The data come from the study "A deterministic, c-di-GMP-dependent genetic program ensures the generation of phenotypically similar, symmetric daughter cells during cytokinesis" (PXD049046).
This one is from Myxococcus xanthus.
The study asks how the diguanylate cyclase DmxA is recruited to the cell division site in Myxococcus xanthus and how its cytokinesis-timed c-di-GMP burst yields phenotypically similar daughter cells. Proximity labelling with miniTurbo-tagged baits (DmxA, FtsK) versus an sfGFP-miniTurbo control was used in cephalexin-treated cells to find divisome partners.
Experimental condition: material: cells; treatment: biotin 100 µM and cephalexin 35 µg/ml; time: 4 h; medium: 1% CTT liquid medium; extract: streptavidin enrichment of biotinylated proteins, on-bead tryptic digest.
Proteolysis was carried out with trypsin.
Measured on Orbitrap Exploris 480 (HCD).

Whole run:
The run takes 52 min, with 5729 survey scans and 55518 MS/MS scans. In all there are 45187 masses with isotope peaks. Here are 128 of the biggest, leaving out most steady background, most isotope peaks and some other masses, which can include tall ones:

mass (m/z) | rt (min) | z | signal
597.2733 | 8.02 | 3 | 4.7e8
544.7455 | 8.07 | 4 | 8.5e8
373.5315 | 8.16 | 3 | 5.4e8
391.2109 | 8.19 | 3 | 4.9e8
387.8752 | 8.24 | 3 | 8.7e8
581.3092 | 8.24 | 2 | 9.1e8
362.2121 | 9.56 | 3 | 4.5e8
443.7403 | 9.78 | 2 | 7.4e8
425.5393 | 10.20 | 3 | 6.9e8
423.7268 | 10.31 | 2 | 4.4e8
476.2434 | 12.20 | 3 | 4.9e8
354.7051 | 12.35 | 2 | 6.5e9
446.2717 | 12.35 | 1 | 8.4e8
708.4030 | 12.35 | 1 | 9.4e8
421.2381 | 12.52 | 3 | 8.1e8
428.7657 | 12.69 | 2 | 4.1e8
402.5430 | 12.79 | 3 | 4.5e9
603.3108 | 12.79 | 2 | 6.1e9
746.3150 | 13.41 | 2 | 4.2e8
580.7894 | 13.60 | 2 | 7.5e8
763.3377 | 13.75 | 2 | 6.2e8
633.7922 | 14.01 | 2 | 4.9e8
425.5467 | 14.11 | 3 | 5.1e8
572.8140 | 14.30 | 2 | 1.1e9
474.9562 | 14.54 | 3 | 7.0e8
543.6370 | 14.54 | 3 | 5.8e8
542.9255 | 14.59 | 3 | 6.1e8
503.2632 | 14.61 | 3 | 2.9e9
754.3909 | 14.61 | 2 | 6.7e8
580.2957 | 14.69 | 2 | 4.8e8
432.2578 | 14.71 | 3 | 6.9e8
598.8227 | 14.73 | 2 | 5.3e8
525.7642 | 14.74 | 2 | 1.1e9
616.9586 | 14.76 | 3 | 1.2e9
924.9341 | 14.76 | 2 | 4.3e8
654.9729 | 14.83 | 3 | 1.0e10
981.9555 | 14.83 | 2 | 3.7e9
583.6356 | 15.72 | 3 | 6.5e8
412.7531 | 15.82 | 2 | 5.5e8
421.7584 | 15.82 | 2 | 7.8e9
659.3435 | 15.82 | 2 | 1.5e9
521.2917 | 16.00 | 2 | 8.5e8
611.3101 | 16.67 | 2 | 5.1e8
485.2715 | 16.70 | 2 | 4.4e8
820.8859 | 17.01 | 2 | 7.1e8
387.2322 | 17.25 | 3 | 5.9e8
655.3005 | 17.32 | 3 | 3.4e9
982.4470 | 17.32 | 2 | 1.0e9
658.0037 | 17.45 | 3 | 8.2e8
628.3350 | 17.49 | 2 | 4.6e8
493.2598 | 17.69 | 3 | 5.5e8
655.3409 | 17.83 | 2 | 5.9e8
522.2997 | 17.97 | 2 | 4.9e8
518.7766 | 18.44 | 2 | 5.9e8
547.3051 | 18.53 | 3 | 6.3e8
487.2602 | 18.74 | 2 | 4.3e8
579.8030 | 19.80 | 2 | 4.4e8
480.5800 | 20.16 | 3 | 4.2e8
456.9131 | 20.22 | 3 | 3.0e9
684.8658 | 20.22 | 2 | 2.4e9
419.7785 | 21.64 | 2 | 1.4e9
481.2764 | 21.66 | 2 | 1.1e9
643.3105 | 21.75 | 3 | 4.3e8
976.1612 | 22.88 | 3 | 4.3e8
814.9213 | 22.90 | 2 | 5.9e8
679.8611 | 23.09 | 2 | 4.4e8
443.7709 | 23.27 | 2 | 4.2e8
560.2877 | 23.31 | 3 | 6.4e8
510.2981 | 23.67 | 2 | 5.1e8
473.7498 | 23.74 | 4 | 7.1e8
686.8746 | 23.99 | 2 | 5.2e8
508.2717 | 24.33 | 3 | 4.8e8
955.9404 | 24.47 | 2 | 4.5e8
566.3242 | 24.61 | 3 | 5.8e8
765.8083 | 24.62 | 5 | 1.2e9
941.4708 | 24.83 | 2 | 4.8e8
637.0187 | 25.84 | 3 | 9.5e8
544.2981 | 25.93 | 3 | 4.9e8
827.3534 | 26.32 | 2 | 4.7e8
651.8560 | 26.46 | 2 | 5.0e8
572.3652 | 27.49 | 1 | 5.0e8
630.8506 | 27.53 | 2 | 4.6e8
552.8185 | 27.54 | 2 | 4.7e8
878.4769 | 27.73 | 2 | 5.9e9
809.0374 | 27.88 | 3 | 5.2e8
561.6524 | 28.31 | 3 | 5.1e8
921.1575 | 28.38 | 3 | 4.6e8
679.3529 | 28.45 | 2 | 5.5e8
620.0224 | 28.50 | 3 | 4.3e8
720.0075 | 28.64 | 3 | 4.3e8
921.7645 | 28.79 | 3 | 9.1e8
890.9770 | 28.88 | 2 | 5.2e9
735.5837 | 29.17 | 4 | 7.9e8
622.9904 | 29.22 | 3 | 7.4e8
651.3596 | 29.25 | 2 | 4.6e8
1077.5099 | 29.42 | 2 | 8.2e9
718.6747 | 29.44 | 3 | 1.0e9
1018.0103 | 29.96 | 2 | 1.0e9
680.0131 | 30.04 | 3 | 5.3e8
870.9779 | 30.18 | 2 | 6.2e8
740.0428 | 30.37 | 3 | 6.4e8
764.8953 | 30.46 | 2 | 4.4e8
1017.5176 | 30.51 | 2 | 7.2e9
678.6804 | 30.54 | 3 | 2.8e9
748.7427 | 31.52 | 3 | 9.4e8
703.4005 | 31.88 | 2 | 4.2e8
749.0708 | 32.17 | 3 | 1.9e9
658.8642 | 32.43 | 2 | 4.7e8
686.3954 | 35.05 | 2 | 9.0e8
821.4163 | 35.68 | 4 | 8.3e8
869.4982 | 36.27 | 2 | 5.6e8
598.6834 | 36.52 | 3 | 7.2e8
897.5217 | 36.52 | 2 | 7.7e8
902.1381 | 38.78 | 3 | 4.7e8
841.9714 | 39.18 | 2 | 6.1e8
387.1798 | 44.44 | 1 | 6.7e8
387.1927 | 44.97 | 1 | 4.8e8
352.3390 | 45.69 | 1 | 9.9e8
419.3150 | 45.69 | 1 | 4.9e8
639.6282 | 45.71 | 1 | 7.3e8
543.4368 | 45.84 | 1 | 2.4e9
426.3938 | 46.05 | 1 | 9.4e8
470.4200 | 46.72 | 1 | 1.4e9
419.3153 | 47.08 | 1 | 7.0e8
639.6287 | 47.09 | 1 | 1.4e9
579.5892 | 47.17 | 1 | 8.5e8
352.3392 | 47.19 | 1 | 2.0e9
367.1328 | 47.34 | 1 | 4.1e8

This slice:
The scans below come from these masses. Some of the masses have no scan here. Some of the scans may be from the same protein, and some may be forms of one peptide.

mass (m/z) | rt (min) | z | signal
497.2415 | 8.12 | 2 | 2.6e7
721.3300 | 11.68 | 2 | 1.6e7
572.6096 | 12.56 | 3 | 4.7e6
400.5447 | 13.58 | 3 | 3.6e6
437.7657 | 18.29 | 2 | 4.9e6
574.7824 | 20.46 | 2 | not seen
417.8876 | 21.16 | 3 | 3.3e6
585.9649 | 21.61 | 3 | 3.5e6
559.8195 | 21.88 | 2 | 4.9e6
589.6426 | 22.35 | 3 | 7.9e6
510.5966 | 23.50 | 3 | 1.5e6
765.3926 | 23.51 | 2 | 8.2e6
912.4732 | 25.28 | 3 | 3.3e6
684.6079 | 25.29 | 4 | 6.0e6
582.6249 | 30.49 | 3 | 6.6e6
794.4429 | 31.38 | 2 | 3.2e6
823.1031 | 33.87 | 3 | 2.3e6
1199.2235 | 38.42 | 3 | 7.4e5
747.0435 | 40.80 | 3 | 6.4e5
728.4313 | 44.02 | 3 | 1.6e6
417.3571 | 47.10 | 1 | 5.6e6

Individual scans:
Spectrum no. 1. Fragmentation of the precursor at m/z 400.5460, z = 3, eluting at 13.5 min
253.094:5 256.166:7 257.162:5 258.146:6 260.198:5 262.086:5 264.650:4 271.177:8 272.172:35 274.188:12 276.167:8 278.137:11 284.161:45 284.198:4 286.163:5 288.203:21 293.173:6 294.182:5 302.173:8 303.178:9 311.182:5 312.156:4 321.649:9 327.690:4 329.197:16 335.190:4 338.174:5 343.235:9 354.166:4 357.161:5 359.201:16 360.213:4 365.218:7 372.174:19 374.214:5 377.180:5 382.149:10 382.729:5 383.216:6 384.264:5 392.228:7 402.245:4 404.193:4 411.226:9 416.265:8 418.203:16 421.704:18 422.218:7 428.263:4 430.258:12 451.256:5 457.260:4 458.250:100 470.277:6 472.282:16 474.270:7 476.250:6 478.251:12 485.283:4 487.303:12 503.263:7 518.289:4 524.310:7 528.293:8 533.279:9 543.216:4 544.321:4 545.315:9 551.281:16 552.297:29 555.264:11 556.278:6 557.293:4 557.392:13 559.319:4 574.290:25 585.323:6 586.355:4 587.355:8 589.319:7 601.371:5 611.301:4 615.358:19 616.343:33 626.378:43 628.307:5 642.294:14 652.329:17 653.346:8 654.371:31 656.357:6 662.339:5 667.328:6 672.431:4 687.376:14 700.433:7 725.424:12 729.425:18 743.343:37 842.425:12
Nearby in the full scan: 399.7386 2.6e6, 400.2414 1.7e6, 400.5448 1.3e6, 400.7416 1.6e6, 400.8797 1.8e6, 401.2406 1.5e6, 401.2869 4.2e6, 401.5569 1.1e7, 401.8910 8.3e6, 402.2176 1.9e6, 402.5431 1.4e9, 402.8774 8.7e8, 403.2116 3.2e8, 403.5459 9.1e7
What it could be:
- MLIVTSHGEGR (confidence 99%)
From: Phosphoribosylformylglycinamidine synthase (purL, Q1D9V4)
Ions assigned:
y7: 743.34
y7²⁺: 372.17
y8²⁺: 421.70
y4: 418.20
y6: 642.29
y9²⁺: 478.25
y5²⁺: 278.14
y5: 555.26
y6²⁺: 321.65
b8-H2O²⁺: 411.23

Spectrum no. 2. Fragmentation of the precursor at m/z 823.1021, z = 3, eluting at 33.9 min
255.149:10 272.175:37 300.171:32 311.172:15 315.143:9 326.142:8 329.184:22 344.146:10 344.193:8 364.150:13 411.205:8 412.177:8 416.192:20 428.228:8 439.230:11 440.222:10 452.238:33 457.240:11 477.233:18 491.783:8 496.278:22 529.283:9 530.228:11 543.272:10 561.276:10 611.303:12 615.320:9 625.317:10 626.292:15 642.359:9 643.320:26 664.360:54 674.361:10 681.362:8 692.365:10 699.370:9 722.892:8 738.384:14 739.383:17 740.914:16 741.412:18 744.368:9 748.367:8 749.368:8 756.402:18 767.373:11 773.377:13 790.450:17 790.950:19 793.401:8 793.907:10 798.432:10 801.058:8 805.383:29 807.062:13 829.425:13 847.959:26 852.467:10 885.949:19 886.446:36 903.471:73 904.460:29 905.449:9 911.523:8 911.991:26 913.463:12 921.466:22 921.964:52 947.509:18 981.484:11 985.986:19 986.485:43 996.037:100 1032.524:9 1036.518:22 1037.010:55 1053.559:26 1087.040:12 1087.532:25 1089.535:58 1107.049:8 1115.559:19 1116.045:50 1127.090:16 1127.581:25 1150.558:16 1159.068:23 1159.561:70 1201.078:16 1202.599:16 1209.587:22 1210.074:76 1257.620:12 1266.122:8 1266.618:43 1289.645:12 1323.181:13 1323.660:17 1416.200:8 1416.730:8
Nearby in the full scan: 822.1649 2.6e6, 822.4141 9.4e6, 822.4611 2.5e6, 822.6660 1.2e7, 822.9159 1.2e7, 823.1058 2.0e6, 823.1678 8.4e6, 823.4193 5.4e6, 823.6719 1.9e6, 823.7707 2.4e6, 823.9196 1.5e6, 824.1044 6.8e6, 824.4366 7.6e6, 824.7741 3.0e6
What it could be:
- LTFDPAQDVAAPFIAK[+226.0776]GARPR (confidence 30%)
- another sequence or form (confidence 70%)
From: Phosphoribosylformylglycinamidine synthase (purL, Q1D9V4), if the peptide is right
Ions assigned:
y17²⁺: 996.04
y15-NH3²⁺: 903.47
y2: 272.18
y14²⁺: 847.96
y15²⁺: 911.99
y18²⁺: 1053.56
b12-NH3: 1209.59
y13²⁺ iso1: 790.95
y16²⁺: 947.51
b4: 477.23
y12²⁺ iso1: 741.41
y13²⁺: 790.45
y19²⁺: 1127.09
y12²⁺: 740.91
b7: 773.38
internal TFD: 364.15
y2-NH3: 255.15
b3-H2O: 344.19

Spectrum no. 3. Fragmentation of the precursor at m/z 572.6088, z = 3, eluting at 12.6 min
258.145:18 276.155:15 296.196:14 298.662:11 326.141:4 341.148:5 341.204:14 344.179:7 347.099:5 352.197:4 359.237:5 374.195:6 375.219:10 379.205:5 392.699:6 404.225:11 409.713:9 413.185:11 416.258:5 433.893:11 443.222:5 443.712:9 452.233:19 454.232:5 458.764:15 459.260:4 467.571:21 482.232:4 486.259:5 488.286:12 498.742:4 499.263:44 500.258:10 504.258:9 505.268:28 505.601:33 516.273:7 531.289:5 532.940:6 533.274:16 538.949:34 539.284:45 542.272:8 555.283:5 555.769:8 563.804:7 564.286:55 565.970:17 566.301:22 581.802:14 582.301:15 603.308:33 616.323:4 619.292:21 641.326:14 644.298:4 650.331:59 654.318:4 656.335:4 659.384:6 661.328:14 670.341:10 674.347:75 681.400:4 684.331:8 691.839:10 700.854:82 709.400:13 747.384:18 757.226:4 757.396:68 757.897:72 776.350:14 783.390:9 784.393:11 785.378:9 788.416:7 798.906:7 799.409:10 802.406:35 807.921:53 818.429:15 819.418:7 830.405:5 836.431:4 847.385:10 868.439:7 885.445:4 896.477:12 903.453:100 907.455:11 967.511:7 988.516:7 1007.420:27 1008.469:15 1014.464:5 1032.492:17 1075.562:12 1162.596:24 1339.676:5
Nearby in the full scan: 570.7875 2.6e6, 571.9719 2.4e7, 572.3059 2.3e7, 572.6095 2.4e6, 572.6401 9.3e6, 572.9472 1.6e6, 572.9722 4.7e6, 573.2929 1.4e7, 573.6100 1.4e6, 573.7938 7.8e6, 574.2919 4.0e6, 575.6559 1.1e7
What it could be:
- LRDNPIC[+57.0215]ADQESAAR (confidence 90%)
From: Phosphoribosylformylglycinamidine synthase (purL, Q1D9V4)
Ions assigned:
b4: 499.26
y9: 1007.42
y5: 533.27
y7: 776.35
y6: 661.33
b6: 709.40
b5²⁺: 298.66
y4: 404.23
y8: 847.39
y6-NH3: 644.30
b4-NH3: 482.23
a6: 681.40
Probable second peptide in the scan: VTITHSSGLAKDEVEK, 3+, precursor 571.97. Ions: y2 276.16, y5 619.29, y6 747.38, y7 818.43, y10 1075.56, y11 1162.60

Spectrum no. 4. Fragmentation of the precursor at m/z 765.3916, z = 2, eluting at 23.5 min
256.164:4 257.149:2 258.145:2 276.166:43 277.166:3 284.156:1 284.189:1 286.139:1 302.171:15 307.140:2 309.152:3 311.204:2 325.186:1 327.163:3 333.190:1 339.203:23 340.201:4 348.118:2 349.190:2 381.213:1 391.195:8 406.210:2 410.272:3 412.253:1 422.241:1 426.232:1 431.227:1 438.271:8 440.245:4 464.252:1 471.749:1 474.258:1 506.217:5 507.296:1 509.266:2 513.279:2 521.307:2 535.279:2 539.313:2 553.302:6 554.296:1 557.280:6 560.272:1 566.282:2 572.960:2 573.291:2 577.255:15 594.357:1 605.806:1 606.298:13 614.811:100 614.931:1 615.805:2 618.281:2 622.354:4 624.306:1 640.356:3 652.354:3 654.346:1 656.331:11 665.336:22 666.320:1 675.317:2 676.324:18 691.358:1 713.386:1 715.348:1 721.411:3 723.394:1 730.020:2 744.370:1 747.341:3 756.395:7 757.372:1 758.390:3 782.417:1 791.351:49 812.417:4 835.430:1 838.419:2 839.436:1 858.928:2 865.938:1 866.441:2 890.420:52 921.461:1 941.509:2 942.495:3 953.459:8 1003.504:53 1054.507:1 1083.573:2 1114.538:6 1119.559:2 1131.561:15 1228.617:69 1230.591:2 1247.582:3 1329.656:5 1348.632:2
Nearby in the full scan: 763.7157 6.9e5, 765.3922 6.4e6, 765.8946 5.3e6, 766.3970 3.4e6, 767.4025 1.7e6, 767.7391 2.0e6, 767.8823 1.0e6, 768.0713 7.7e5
What it could be:
- SLTPQLVDVADDTR (confidence 99%)
From: Phosphoribosylformylglycinamidine synthase (purL, Q1D9V4)
Ions assigned:
y11²⁺: 614.81
y11: 1228.62
y9: 1003.50
y8: 890.42
y7: 791.35
y2: 276.17
internal PQL: 339.20
y12²⁺: 665.34
y6: 676.32
y5: 577.26
b3: 302.17
y10: 1131.56
y11-NH3²⁺: 606.30
y12-H2O²⁺: 656.33
y3: 391.20
internal PQLV: 438.27
y10-H2O²⁺: 557.28
y10-NH3: 1114.54
y12: 1329.66
y4: 506.22
b6-H2O: 622.35
internal TPQ: 327.16
y10²⁺: 566.28
b5-H2O: 509.27
b4-H2O: 381.21
internal DVA: 286.14
y11-H2O²⁺: 605.81

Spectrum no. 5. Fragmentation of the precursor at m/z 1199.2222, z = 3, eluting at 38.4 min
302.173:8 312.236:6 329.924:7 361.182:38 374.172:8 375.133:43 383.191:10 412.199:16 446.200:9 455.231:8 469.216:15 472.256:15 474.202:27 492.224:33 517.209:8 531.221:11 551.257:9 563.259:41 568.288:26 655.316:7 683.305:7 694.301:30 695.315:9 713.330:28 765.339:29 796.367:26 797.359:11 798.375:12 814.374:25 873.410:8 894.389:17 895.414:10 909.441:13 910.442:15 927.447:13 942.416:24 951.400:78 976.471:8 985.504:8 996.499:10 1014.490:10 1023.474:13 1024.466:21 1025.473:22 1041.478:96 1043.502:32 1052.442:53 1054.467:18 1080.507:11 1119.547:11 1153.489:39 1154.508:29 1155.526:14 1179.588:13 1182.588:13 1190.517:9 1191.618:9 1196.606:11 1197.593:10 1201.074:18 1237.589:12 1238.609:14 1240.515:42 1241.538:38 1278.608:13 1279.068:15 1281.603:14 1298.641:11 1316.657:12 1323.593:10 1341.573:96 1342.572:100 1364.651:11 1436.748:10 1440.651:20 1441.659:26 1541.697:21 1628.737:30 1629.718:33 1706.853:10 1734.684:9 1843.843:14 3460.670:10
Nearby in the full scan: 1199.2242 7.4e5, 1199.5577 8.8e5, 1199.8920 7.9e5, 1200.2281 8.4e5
What it could be:
- DQMVGPWQVPVADC[+57.0215]AVTLSTVTSTTGEAMAMGER (confidence 99%)
From: Phosphoribosylformylglycinamidine synthase (purL, Q1D9V4)
Ions assigned:
y13 iso1: 1342.57
y13: 1341.57
b9: 1041.48
y9: 951.40
y10: 1052.44
b3: 375.13
y12: 1240.52
y5: 563.26
y11: 1153.49
y3: 361.18
y4: 492.22
y16: 1628.74
y6: 694.30
y7: 765.34
b4: 474.20
y14 iso1: 1441.66
b8: 942.42
b9-NH3 iso1: 1025.47
b9-NH3: 1024.47
y15: 1541.70
y14: 1440.65
y8: 894.39
internal PWQ: 412.20
internal GPWQ: 469.22
b9-H2O: 1023.47
b11: 1237.59
b5: 531.22
internal PVAD: 383.19
y7-H2O²⁺: 374.17
internal TLS: 302.17

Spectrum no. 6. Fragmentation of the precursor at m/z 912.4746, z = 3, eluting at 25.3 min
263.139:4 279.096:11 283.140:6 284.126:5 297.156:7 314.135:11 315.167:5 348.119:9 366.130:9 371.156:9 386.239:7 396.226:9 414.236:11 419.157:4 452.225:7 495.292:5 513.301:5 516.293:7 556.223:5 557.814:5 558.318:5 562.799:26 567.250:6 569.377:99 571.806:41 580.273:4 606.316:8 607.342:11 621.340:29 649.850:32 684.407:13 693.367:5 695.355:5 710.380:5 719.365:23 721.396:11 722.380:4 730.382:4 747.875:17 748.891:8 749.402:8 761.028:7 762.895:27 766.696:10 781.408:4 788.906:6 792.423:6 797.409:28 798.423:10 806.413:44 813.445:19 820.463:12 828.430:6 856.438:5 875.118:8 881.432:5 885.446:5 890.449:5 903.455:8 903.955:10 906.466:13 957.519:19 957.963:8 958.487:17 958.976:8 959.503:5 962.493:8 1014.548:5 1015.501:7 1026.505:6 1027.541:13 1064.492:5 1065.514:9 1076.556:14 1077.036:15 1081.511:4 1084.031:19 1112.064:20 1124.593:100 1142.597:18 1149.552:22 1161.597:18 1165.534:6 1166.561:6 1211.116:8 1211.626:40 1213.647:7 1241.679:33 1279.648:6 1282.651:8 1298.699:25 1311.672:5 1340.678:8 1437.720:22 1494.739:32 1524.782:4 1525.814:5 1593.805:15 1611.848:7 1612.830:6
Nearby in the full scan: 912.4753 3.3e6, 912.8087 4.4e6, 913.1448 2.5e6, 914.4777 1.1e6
What it could be:
- LGGSVVAHVHGQVGPESPDVEDPALLR (confidence 99%)
From: Phosphoribosylformylglycinamidine synthase (purL, Q1D9V4)
Ions assigned:
y10: 1124.59
y5: 569.38
b17²⁺: 806.41
b12²⁺: 571.81
y11: 1211.63
b13: 1241.68
y14: 1494.74
b14²⁺: 649.85
b13²⁺: 621.34
y15²⁺: 797.41
b16²⁺: 762.90
y10²⁺: 562.80
b14: 1298.70
y13²⁺: 719.37
y13: 1437.72
y21²⁺: 1112.06
y7: 813.45
b22²⁺: 1084.03
b10: 957.52
y22²⁺: 1161.60
b12: 1142.60
y14²⁺: 747.88
y18²⁺: 958.49
y15: 1593.81
y20²⁺: 1076.56
precursor-H2O³⁺: 906.47
y6: 684.41
y9: 1027.54
b9: 820.46
b8: 721.40
internal PES: 314.14
b5: 414.24
b19-NH3²⁺: 903.96
b5-H2O: 396.23
internal GPES: 371.16
y12: 1340.68
y11²⁺: 606.32
b19-H2O²⁺: 903.46
y23²⁺: 1211.12
a5: 386.24
b4-H2O: 297.16
b17: 1611.85
b21²⁺: 1026.51
y15-NH3²⁺: 788.91
internal PDVED: 556.22
y26²⁺: 1311.67
b6-H2O: 495.29
internal GPE: 284.13
b11: 1014.55
b6: 513.30
b4: 315.17
y17-NH3²⁺: 881.43
b16: 1524.78

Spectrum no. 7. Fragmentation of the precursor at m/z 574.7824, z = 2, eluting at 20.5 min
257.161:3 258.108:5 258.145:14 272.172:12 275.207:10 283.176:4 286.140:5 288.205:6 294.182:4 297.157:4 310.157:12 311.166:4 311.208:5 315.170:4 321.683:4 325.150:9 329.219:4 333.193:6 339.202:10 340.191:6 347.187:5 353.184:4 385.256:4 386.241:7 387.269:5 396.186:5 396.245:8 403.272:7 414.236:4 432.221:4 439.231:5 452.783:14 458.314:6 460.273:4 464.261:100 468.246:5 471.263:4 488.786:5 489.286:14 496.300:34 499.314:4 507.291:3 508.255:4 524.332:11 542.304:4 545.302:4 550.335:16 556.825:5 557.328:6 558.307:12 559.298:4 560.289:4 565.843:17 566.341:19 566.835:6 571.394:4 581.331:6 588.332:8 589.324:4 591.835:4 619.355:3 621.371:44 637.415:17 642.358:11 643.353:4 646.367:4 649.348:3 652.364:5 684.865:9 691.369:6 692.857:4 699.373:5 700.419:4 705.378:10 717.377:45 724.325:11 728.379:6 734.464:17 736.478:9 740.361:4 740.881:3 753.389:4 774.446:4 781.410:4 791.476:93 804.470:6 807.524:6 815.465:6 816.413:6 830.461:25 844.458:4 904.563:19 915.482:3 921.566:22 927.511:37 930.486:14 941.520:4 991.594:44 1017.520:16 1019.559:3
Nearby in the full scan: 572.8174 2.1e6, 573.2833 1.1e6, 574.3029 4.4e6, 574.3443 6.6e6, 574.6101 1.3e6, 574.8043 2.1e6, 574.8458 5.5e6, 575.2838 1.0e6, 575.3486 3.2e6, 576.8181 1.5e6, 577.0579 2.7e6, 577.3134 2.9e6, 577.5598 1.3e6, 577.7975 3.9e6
What it could be:
- MSDDELAVIR (confidence 90%)
From: Macrolide ABC transporter ATP-binding protein (BHS09_20540, A0AAE6G1R5)
Ions assigned:
y9: 1017.52
y8: 930.49
y2: 288.21
y7: 815.47
y4: 458.31
y3: 387.27
y5: 571.39
Probable second peptide in the scan: GVSLGIAFQKK, 2+, precursor 574.34. Ions: y2 275.21, b5 414.24, y4 550.34, y5 621.37, y7 791.48, y8 904.56, y9 991.59

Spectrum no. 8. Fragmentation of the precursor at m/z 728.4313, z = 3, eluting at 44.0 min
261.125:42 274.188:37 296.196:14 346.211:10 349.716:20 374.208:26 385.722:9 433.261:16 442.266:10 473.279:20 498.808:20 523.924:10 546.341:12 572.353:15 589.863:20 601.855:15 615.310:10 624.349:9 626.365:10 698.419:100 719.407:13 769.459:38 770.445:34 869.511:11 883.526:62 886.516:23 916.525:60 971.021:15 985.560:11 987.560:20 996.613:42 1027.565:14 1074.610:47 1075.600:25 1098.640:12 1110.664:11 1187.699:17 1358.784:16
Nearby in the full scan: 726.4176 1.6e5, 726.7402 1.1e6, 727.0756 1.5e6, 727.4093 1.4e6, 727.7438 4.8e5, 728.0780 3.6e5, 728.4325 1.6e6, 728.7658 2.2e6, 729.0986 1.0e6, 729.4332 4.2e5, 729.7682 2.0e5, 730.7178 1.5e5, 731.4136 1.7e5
What it could be:
- KAVTSPVSLIISAFAPVLDVR (confidence 90%)
From: Phosphoribosylformylglycinamidine synthase (purL, Q1D9V4)
Ions assigned:
y6: 698.42
b9: 883.53
y8: 916.53
y10: 1074.61
b10: 996.61
y7: 769.46
y2: 274.19
b8: 770.45
y9: 987.56
y6²⁺: 349.72
b10²⁺: 498.81
b12-H2O²⁺: 589.86
y11: 1187.70
b9-H2O²⁺: 433.26
b11-H2O²⁺: 546.34
b9²⁺: 442.27
b8²⁺: 385.72

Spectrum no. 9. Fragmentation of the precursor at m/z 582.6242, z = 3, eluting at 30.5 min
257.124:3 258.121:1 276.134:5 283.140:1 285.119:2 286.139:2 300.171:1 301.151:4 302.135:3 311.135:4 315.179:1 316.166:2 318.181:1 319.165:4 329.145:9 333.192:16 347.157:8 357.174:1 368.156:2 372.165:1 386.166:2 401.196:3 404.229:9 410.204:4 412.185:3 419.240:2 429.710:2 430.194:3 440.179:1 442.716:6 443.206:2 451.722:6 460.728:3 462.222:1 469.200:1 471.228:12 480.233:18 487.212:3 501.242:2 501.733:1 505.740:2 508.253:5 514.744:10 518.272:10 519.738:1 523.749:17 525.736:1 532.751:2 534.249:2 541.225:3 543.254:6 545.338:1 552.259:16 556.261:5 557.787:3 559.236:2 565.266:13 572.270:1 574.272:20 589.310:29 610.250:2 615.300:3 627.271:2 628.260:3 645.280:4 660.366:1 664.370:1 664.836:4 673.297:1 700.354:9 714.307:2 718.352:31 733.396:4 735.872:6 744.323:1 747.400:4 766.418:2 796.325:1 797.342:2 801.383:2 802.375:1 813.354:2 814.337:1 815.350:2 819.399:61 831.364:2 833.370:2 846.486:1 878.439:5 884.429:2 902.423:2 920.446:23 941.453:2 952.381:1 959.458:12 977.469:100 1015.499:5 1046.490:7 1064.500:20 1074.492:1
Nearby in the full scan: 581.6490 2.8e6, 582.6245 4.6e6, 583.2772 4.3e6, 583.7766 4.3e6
What it could be:
- AGFAAVDVHMSDILSGR (confidence 90%)
From: Phosphoribosylformylglycinamidine synthase (purL, Q1D9V4)
Ions assigned:
y13²⁺: 700.35
y14²⁺: 735.87
y8: 878.44
y9²⁺: 508.25
b3: 276.13
y9: 1015.50
y7: 747.40
y12²⁺: 664.84
y10²⁺: 557.79
y11²⁺: 615.30
b3-H2O: 258.12
y5: 545.34
y6: 660.37

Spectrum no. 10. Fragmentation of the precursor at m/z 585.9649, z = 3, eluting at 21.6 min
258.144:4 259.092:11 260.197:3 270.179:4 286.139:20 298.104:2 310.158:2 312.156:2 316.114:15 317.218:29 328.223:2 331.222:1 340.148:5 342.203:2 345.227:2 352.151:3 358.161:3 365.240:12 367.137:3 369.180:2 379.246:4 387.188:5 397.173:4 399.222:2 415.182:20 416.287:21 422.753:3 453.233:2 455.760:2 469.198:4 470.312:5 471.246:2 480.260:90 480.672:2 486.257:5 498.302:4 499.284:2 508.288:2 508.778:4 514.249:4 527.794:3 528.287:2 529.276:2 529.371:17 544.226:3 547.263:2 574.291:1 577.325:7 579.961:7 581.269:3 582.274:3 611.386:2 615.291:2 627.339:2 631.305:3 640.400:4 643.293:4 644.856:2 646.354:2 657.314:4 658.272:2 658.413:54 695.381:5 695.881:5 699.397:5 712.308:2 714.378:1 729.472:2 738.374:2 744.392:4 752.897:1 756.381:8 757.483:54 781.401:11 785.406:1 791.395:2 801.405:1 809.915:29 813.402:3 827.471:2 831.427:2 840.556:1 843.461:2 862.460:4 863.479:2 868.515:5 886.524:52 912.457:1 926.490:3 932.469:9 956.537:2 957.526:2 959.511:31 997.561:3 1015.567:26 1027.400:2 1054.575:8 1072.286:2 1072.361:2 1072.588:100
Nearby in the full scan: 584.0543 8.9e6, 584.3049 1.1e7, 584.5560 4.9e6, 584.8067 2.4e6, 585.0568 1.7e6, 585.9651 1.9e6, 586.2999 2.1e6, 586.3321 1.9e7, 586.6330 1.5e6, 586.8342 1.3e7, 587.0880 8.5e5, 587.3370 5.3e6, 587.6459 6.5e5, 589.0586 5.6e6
What it could be:
- HGGDTLMAEDTLALRR (confidence 90%)
From: Phosphoribosylformylglycinamidine synthase (purL, Q1D9V4)
Ions assigned:
y15²⁺: 809.92
y6²⁺: 365.24
y14²⁺: 781.40
precursor-H2O³⁺: 579.96
y12²⁺ iso1: 695.88
y12²⁺: 695.38
b6: 581.27
y7²⁺: 422.75
b4: 367.14
y6: 729.47
b15²⁺: 791.40
b7: 712.31
y11²⁺: 644.86
y7-NH3: 827.47
y15-NH3²⁺: 801.41
y13²⁺: 752.90
y2: 331.22
Probable second peptide in the scan: VGEEVEIVGIK, 2+, precursor 586.33. Ions: y2 260.20, b3 286.14, y3 317.22, b4 415.18, y4 416.29, b5 514.25, y5 529.37, b6 643.29, y6 658.41, b7 756.38, y7 757.48, y8 886.52, y9 1015.57, y10 1072.59

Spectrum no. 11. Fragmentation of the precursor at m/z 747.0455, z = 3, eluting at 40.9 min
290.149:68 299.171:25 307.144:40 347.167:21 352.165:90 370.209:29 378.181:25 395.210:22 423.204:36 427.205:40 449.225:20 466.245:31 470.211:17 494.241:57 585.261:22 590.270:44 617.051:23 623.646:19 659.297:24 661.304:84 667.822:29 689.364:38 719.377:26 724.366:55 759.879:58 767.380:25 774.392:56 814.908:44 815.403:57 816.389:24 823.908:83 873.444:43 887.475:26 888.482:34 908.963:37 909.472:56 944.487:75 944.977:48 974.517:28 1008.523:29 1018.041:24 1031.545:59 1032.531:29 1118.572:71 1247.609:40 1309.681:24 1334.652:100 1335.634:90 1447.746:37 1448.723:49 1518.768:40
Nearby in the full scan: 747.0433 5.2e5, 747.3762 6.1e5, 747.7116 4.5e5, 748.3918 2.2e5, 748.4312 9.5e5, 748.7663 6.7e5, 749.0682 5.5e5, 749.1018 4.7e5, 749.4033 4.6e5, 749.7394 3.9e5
What it could be:
- GFFAAVQALSESGSLLAYHDR (confidence 99%)
From: Phosphoribosylformylglycinamidine synthase (purL, Q1D9V4)
Ions assigned:
y12: 1334.65
b14-NH3: 1335.63
b3: 352.17
y5: 661.30
y15²⁺: 823.91
y18²⁺: 944.49
y10: 1118.57
y2: 290.15
y9: 1031.55
y14²⁺: 759.88
y15-NH3²⁺: 815.40
b5: 494.24
y17²⁺ iso1: 909.47
y6: 774.39
y13²⁺: 724.37
b15-NH3: 1448.72
y4: 590.27
y15-H2O²⁺: 814.91
y16²⁺: 873.44
y14: 1518.77
y3: 427.21
y11: 1247.61
y17²⁺: 908.96
y13: 1447.75
b4: 423.20
a5: 466.25
y12²⁺: 667.82
internal AAVQ: 370.21
y8: 974.52
y7: 887.48
internal AVQ: 299.17
y12-NH3²⁺: 659.30
a4: 395.21

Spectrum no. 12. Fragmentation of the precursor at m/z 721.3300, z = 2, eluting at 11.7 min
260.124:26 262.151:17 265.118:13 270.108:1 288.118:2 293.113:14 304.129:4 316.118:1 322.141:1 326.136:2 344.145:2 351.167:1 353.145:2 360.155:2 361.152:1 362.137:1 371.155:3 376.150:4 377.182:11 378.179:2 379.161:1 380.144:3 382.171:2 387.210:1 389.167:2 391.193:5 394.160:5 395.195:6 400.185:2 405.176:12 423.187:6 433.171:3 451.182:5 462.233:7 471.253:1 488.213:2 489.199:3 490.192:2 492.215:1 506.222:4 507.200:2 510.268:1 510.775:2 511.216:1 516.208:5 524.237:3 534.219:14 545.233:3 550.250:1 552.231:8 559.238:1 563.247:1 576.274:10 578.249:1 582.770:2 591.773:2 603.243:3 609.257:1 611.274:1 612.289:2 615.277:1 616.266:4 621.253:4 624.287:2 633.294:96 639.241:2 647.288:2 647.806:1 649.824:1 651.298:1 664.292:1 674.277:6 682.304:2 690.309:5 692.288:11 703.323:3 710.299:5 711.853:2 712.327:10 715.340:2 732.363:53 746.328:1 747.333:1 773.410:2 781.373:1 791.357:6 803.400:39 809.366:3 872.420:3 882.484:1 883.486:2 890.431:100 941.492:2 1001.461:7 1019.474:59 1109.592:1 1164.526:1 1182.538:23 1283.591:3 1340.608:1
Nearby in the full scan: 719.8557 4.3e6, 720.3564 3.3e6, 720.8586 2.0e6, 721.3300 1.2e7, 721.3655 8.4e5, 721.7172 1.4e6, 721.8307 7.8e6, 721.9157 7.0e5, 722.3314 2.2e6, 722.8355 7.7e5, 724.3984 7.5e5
What it could be: unidentified

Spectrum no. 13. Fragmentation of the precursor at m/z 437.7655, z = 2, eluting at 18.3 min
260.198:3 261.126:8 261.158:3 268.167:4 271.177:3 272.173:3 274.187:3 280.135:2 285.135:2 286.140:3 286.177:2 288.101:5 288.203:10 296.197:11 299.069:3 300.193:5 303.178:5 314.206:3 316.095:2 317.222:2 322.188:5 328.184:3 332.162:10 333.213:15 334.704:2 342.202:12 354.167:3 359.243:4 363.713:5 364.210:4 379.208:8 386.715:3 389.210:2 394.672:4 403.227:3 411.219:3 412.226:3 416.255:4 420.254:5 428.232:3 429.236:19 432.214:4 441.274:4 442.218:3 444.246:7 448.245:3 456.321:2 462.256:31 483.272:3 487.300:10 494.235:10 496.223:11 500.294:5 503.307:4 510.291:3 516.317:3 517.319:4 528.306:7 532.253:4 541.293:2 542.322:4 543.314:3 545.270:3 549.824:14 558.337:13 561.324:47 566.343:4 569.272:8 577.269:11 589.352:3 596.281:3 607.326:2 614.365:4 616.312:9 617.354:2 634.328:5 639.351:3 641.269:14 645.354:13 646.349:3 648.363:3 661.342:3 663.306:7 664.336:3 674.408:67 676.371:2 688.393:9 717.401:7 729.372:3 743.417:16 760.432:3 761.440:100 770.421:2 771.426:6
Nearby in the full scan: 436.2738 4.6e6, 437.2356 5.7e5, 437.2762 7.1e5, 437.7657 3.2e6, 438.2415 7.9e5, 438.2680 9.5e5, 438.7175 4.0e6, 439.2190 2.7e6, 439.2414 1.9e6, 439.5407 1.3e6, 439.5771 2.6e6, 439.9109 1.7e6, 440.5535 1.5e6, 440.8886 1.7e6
What it could be:
- LSLVEVSK (confidence 98%)
From: Phosphoribosylformylglycinamidine synthase (purL, Q1D9V4)
Ions assigned:
y7: 761.44
y6: 674.41
y5: 561.32
y4: 462.26
internal SLVE: 429.24
y3: 333.21
internal LVE: 342.20
b3-H2O: 296.20
y4-H2O: 444.25
internal SLV: 300.19
b5: 542.32
internal VEV: 328.18
b3: 314.21
y5-H2O: 543.31

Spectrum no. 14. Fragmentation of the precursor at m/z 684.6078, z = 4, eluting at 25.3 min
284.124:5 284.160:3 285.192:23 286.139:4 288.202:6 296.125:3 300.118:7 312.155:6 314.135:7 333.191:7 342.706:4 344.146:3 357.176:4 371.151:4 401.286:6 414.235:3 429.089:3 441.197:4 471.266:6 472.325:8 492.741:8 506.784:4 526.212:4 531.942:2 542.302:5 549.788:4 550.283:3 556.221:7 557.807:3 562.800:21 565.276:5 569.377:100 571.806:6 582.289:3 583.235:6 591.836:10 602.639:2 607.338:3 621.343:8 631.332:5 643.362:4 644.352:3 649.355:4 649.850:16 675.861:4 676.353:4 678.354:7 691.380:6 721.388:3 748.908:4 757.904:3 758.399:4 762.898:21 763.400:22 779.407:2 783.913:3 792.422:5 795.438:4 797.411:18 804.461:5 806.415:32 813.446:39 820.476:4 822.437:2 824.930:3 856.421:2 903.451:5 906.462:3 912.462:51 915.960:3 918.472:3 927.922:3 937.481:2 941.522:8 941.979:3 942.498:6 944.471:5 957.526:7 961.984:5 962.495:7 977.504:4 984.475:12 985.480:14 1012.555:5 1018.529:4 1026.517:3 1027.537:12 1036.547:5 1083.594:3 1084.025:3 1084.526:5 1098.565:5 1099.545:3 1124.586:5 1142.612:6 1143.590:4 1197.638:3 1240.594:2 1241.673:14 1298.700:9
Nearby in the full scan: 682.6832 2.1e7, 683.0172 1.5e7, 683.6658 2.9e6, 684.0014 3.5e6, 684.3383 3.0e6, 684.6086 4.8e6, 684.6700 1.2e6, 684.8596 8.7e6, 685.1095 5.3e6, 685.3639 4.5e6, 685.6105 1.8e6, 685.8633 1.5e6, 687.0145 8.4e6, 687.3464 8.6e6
Same neutral mass as scan 6, in a different charge state and at about the same time. Recurring here: scan 6's b21²⁺, b22²⁺, y5, y7, y9, y10, y10²⁺ and y15²⁺.
What it could be:
- LGGSVVAHVHGQVGPESPDVEDPALLR (confidence 99%)
From: Phosphoribosylformylglycinamidine synthase (purL, Q1D9V4)
Ions assigned:
y5: 569.38
b19²⁺: 912.46
y7: 813.45
b17²⁺: 806.42
y5²⁺: 285.19
b16²⁺ iso1: 763.40
y10²⁺: 562.80
b16²⁺: 762.90
y15²⁺: 797.41
b14²⁺: 649.85
b13: 1241.67
y9: 1027.54
b14: 1298.70
y4: 472.33
b13²⁺: 621.34
b10: 957.53
internal PDVED: 556.22
internal SPD: 300.12
internal PES: 314.14
b12: 1142.61
b12²⁺: 571.81
y2: 288.20
internal PDV: 312.16
y3: 401.29
y10: 1124.59
internal GPE: 284.12
b20²⁺: 961.98
b22²⁺ iso1: 1084.53
b19-H2O²⁺: 903.45
y7-H2O: 795.44
internal PDVE: 441.20
b9: 820.48
y6²⁺: 342.71
internal PESPD: 526.21
b22²⁺: 1084.03
internal PES-H2O: 296.13
b5: 414.24
internal DVE: 344.15
b21²⁺: 1026.52
Probable second peptide in the scan: ADVAAHITGTVWK, 2+, precursor 684.87. Ions: b3 286.14, y2 333.19, b4 357.18, b6 565.28, b7 678.35, y6 691.38, b8 779.41, y7 804.46, y8 941.52, y9 1012.56, b11 1036.55, y10 1083.59

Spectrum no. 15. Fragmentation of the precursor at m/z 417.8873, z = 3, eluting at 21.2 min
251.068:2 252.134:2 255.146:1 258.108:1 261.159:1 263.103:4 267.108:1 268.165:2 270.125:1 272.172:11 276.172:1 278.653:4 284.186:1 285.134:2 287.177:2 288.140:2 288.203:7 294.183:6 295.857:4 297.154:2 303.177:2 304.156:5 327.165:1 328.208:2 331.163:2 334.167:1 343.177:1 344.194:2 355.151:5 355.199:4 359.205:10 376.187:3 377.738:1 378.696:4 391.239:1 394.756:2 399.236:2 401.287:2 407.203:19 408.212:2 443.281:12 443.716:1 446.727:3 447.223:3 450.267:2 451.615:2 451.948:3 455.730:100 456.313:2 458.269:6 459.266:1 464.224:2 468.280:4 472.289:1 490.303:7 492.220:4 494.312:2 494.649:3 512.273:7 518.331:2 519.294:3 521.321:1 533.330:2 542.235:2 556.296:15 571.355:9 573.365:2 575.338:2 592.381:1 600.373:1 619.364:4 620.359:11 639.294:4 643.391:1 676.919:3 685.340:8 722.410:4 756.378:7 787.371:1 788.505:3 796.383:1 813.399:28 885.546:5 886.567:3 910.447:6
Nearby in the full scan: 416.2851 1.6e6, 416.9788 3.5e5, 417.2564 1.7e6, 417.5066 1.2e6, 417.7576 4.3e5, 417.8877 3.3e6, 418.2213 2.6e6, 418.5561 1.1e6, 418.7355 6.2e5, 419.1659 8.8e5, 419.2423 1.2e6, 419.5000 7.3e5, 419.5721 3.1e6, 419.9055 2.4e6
What it could be:
- DIIPGAEHFPR (confidence 99%)
From: Phosphoribosylformylglycinamidine synthase (purL, Q1D9V4)
Ions assigned:
y8²⁺: 455.73
y7: 813.40
y7²⁺: 407.20
y4: 556.30
y2: 272.17
y5: 685.34
y9²⁺: 512.27
y6: 756.38
y8: 910.45
y8³⁺: 304.16
y6²⁺: 378.70
y4²⁺: 278.65
internal PGAEH: 492.22
y8-H2O²⁺: 446.73
internal HF: 285.13
internal IPG: 268.17
y5²⁺: 343.18
y5-H2O²⁺: 334.17
y2-NH3: 255.15
internal EH: 267.11
internal GAE: 258.11

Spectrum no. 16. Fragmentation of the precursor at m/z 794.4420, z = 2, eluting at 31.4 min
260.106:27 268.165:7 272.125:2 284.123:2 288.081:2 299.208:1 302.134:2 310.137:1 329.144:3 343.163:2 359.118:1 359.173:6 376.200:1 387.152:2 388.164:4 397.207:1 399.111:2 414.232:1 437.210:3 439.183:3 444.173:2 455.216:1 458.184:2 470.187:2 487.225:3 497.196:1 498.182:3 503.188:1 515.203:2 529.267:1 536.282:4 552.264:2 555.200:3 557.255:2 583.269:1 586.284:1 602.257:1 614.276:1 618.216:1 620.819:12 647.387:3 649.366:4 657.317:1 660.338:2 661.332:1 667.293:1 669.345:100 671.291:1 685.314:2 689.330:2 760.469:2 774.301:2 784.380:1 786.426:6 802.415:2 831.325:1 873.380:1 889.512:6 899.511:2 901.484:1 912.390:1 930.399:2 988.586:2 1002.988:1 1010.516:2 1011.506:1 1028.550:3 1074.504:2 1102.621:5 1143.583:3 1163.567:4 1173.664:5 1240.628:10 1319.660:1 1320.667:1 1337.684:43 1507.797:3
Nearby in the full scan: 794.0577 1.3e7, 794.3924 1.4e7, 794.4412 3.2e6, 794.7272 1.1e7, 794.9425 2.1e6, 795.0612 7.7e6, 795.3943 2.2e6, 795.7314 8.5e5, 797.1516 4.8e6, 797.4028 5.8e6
What it could be:
- ETALANVELPLVYR (confidence 90%)
From: Macrolide ABC transporter ATP-binding protein (BHS09_20540, A0AAE6G1R5)
Ions assigned:
y7: 889.51
y9: 1102.62
y10: 1173.66
y5: 647.39
y8: 988.59
b3: 302.13
b3-H2O: 284.12
y6: 760.47
b6-NH3: 583.27
b4-H2O: 397.21
Probable second peptide in the scan: VC[+57.0215]VQDDGVGIPPDELHLVFDR, 3+, precursor 794.06. Ions: b2 260.11, b3 359.17, y3 437.21, y4 536.28, b5 602.26, y5 649.37, y6 786.43, b8 873.38, y7 899.51, b9 930.40, y8 1028.55, y9 1143.58, y10 1240.63, y11 1337.68, y13 1507.80

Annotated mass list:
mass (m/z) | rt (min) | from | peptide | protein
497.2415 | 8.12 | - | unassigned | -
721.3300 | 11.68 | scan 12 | unassigned | -
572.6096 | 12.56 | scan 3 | LRDNPIC[+57.0215]ADQESAAR | purL
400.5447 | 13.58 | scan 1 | MLIVTSHGEGR | purL
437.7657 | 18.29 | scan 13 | LSLVEVSK | purL
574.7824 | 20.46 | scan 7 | MSDDELAVIR | Macrolide ABC transporter ATP-binding protein (A0AAE6G1R5)
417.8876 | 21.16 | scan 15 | DIIPGAEHFPR | purL
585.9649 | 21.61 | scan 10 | HGGDTLMAEDTLALRR | purL
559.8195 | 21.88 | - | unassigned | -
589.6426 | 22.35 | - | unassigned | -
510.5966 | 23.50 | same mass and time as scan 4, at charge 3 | SLTPQLVDVADDTR | purL
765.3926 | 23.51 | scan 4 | SLTPQLVDVADDTR | purL
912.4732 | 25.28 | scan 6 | LGGSVVAHVHGQVGPESPDVEDPALLR | purL
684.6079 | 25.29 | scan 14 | LGGSVVAHVHGQVGPESPDVEDPALLR | purL
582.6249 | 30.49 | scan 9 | AGFAAVDVHMSDILSGR | purL
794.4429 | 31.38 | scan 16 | ETALANVELPLVYR | Macrolide ABC transporter ATP-binding protein (A0AAE6G1R5)
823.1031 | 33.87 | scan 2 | LTFDPAQDVAAPFIAK[+226.0776]GARPR (only a guess) | purL, if the peptide is right
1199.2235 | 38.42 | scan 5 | DQMVGPWQVPVADC[+57.0215]AVTLSTVTSTTGEAMAMGER | purL
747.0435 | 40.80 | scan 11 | GFFAAVQALSESGSLLAYHDR | purL
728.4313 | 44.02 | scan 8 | KAVTSPVSLIISAFAPVLDVR | purL
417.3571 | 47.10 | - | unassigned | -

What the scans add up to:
- Scans 1, 3, 4, 5, 6, 8, 9, 10, 11, 13, 14 and 15: 11 peptides of Phosphoribosylformylglycinamidine synthase (purL, Q1D9V4). These scans cover residues 669-702, 794-814, 816-829, 842-889, 972-987, 999-1013, 1067-1083, 1150-1160, 1173-1180 and 1194-1204 of its 1299 residues. Scan 2 may belong here too.
- Scans 7 and 16: 2 peptides of Macrolide ABC transporter ATP-binding protein (BHS09_20540, A0AAE6G1R5). These scans cover residues 81-90 and 107-120 of its 250 residues.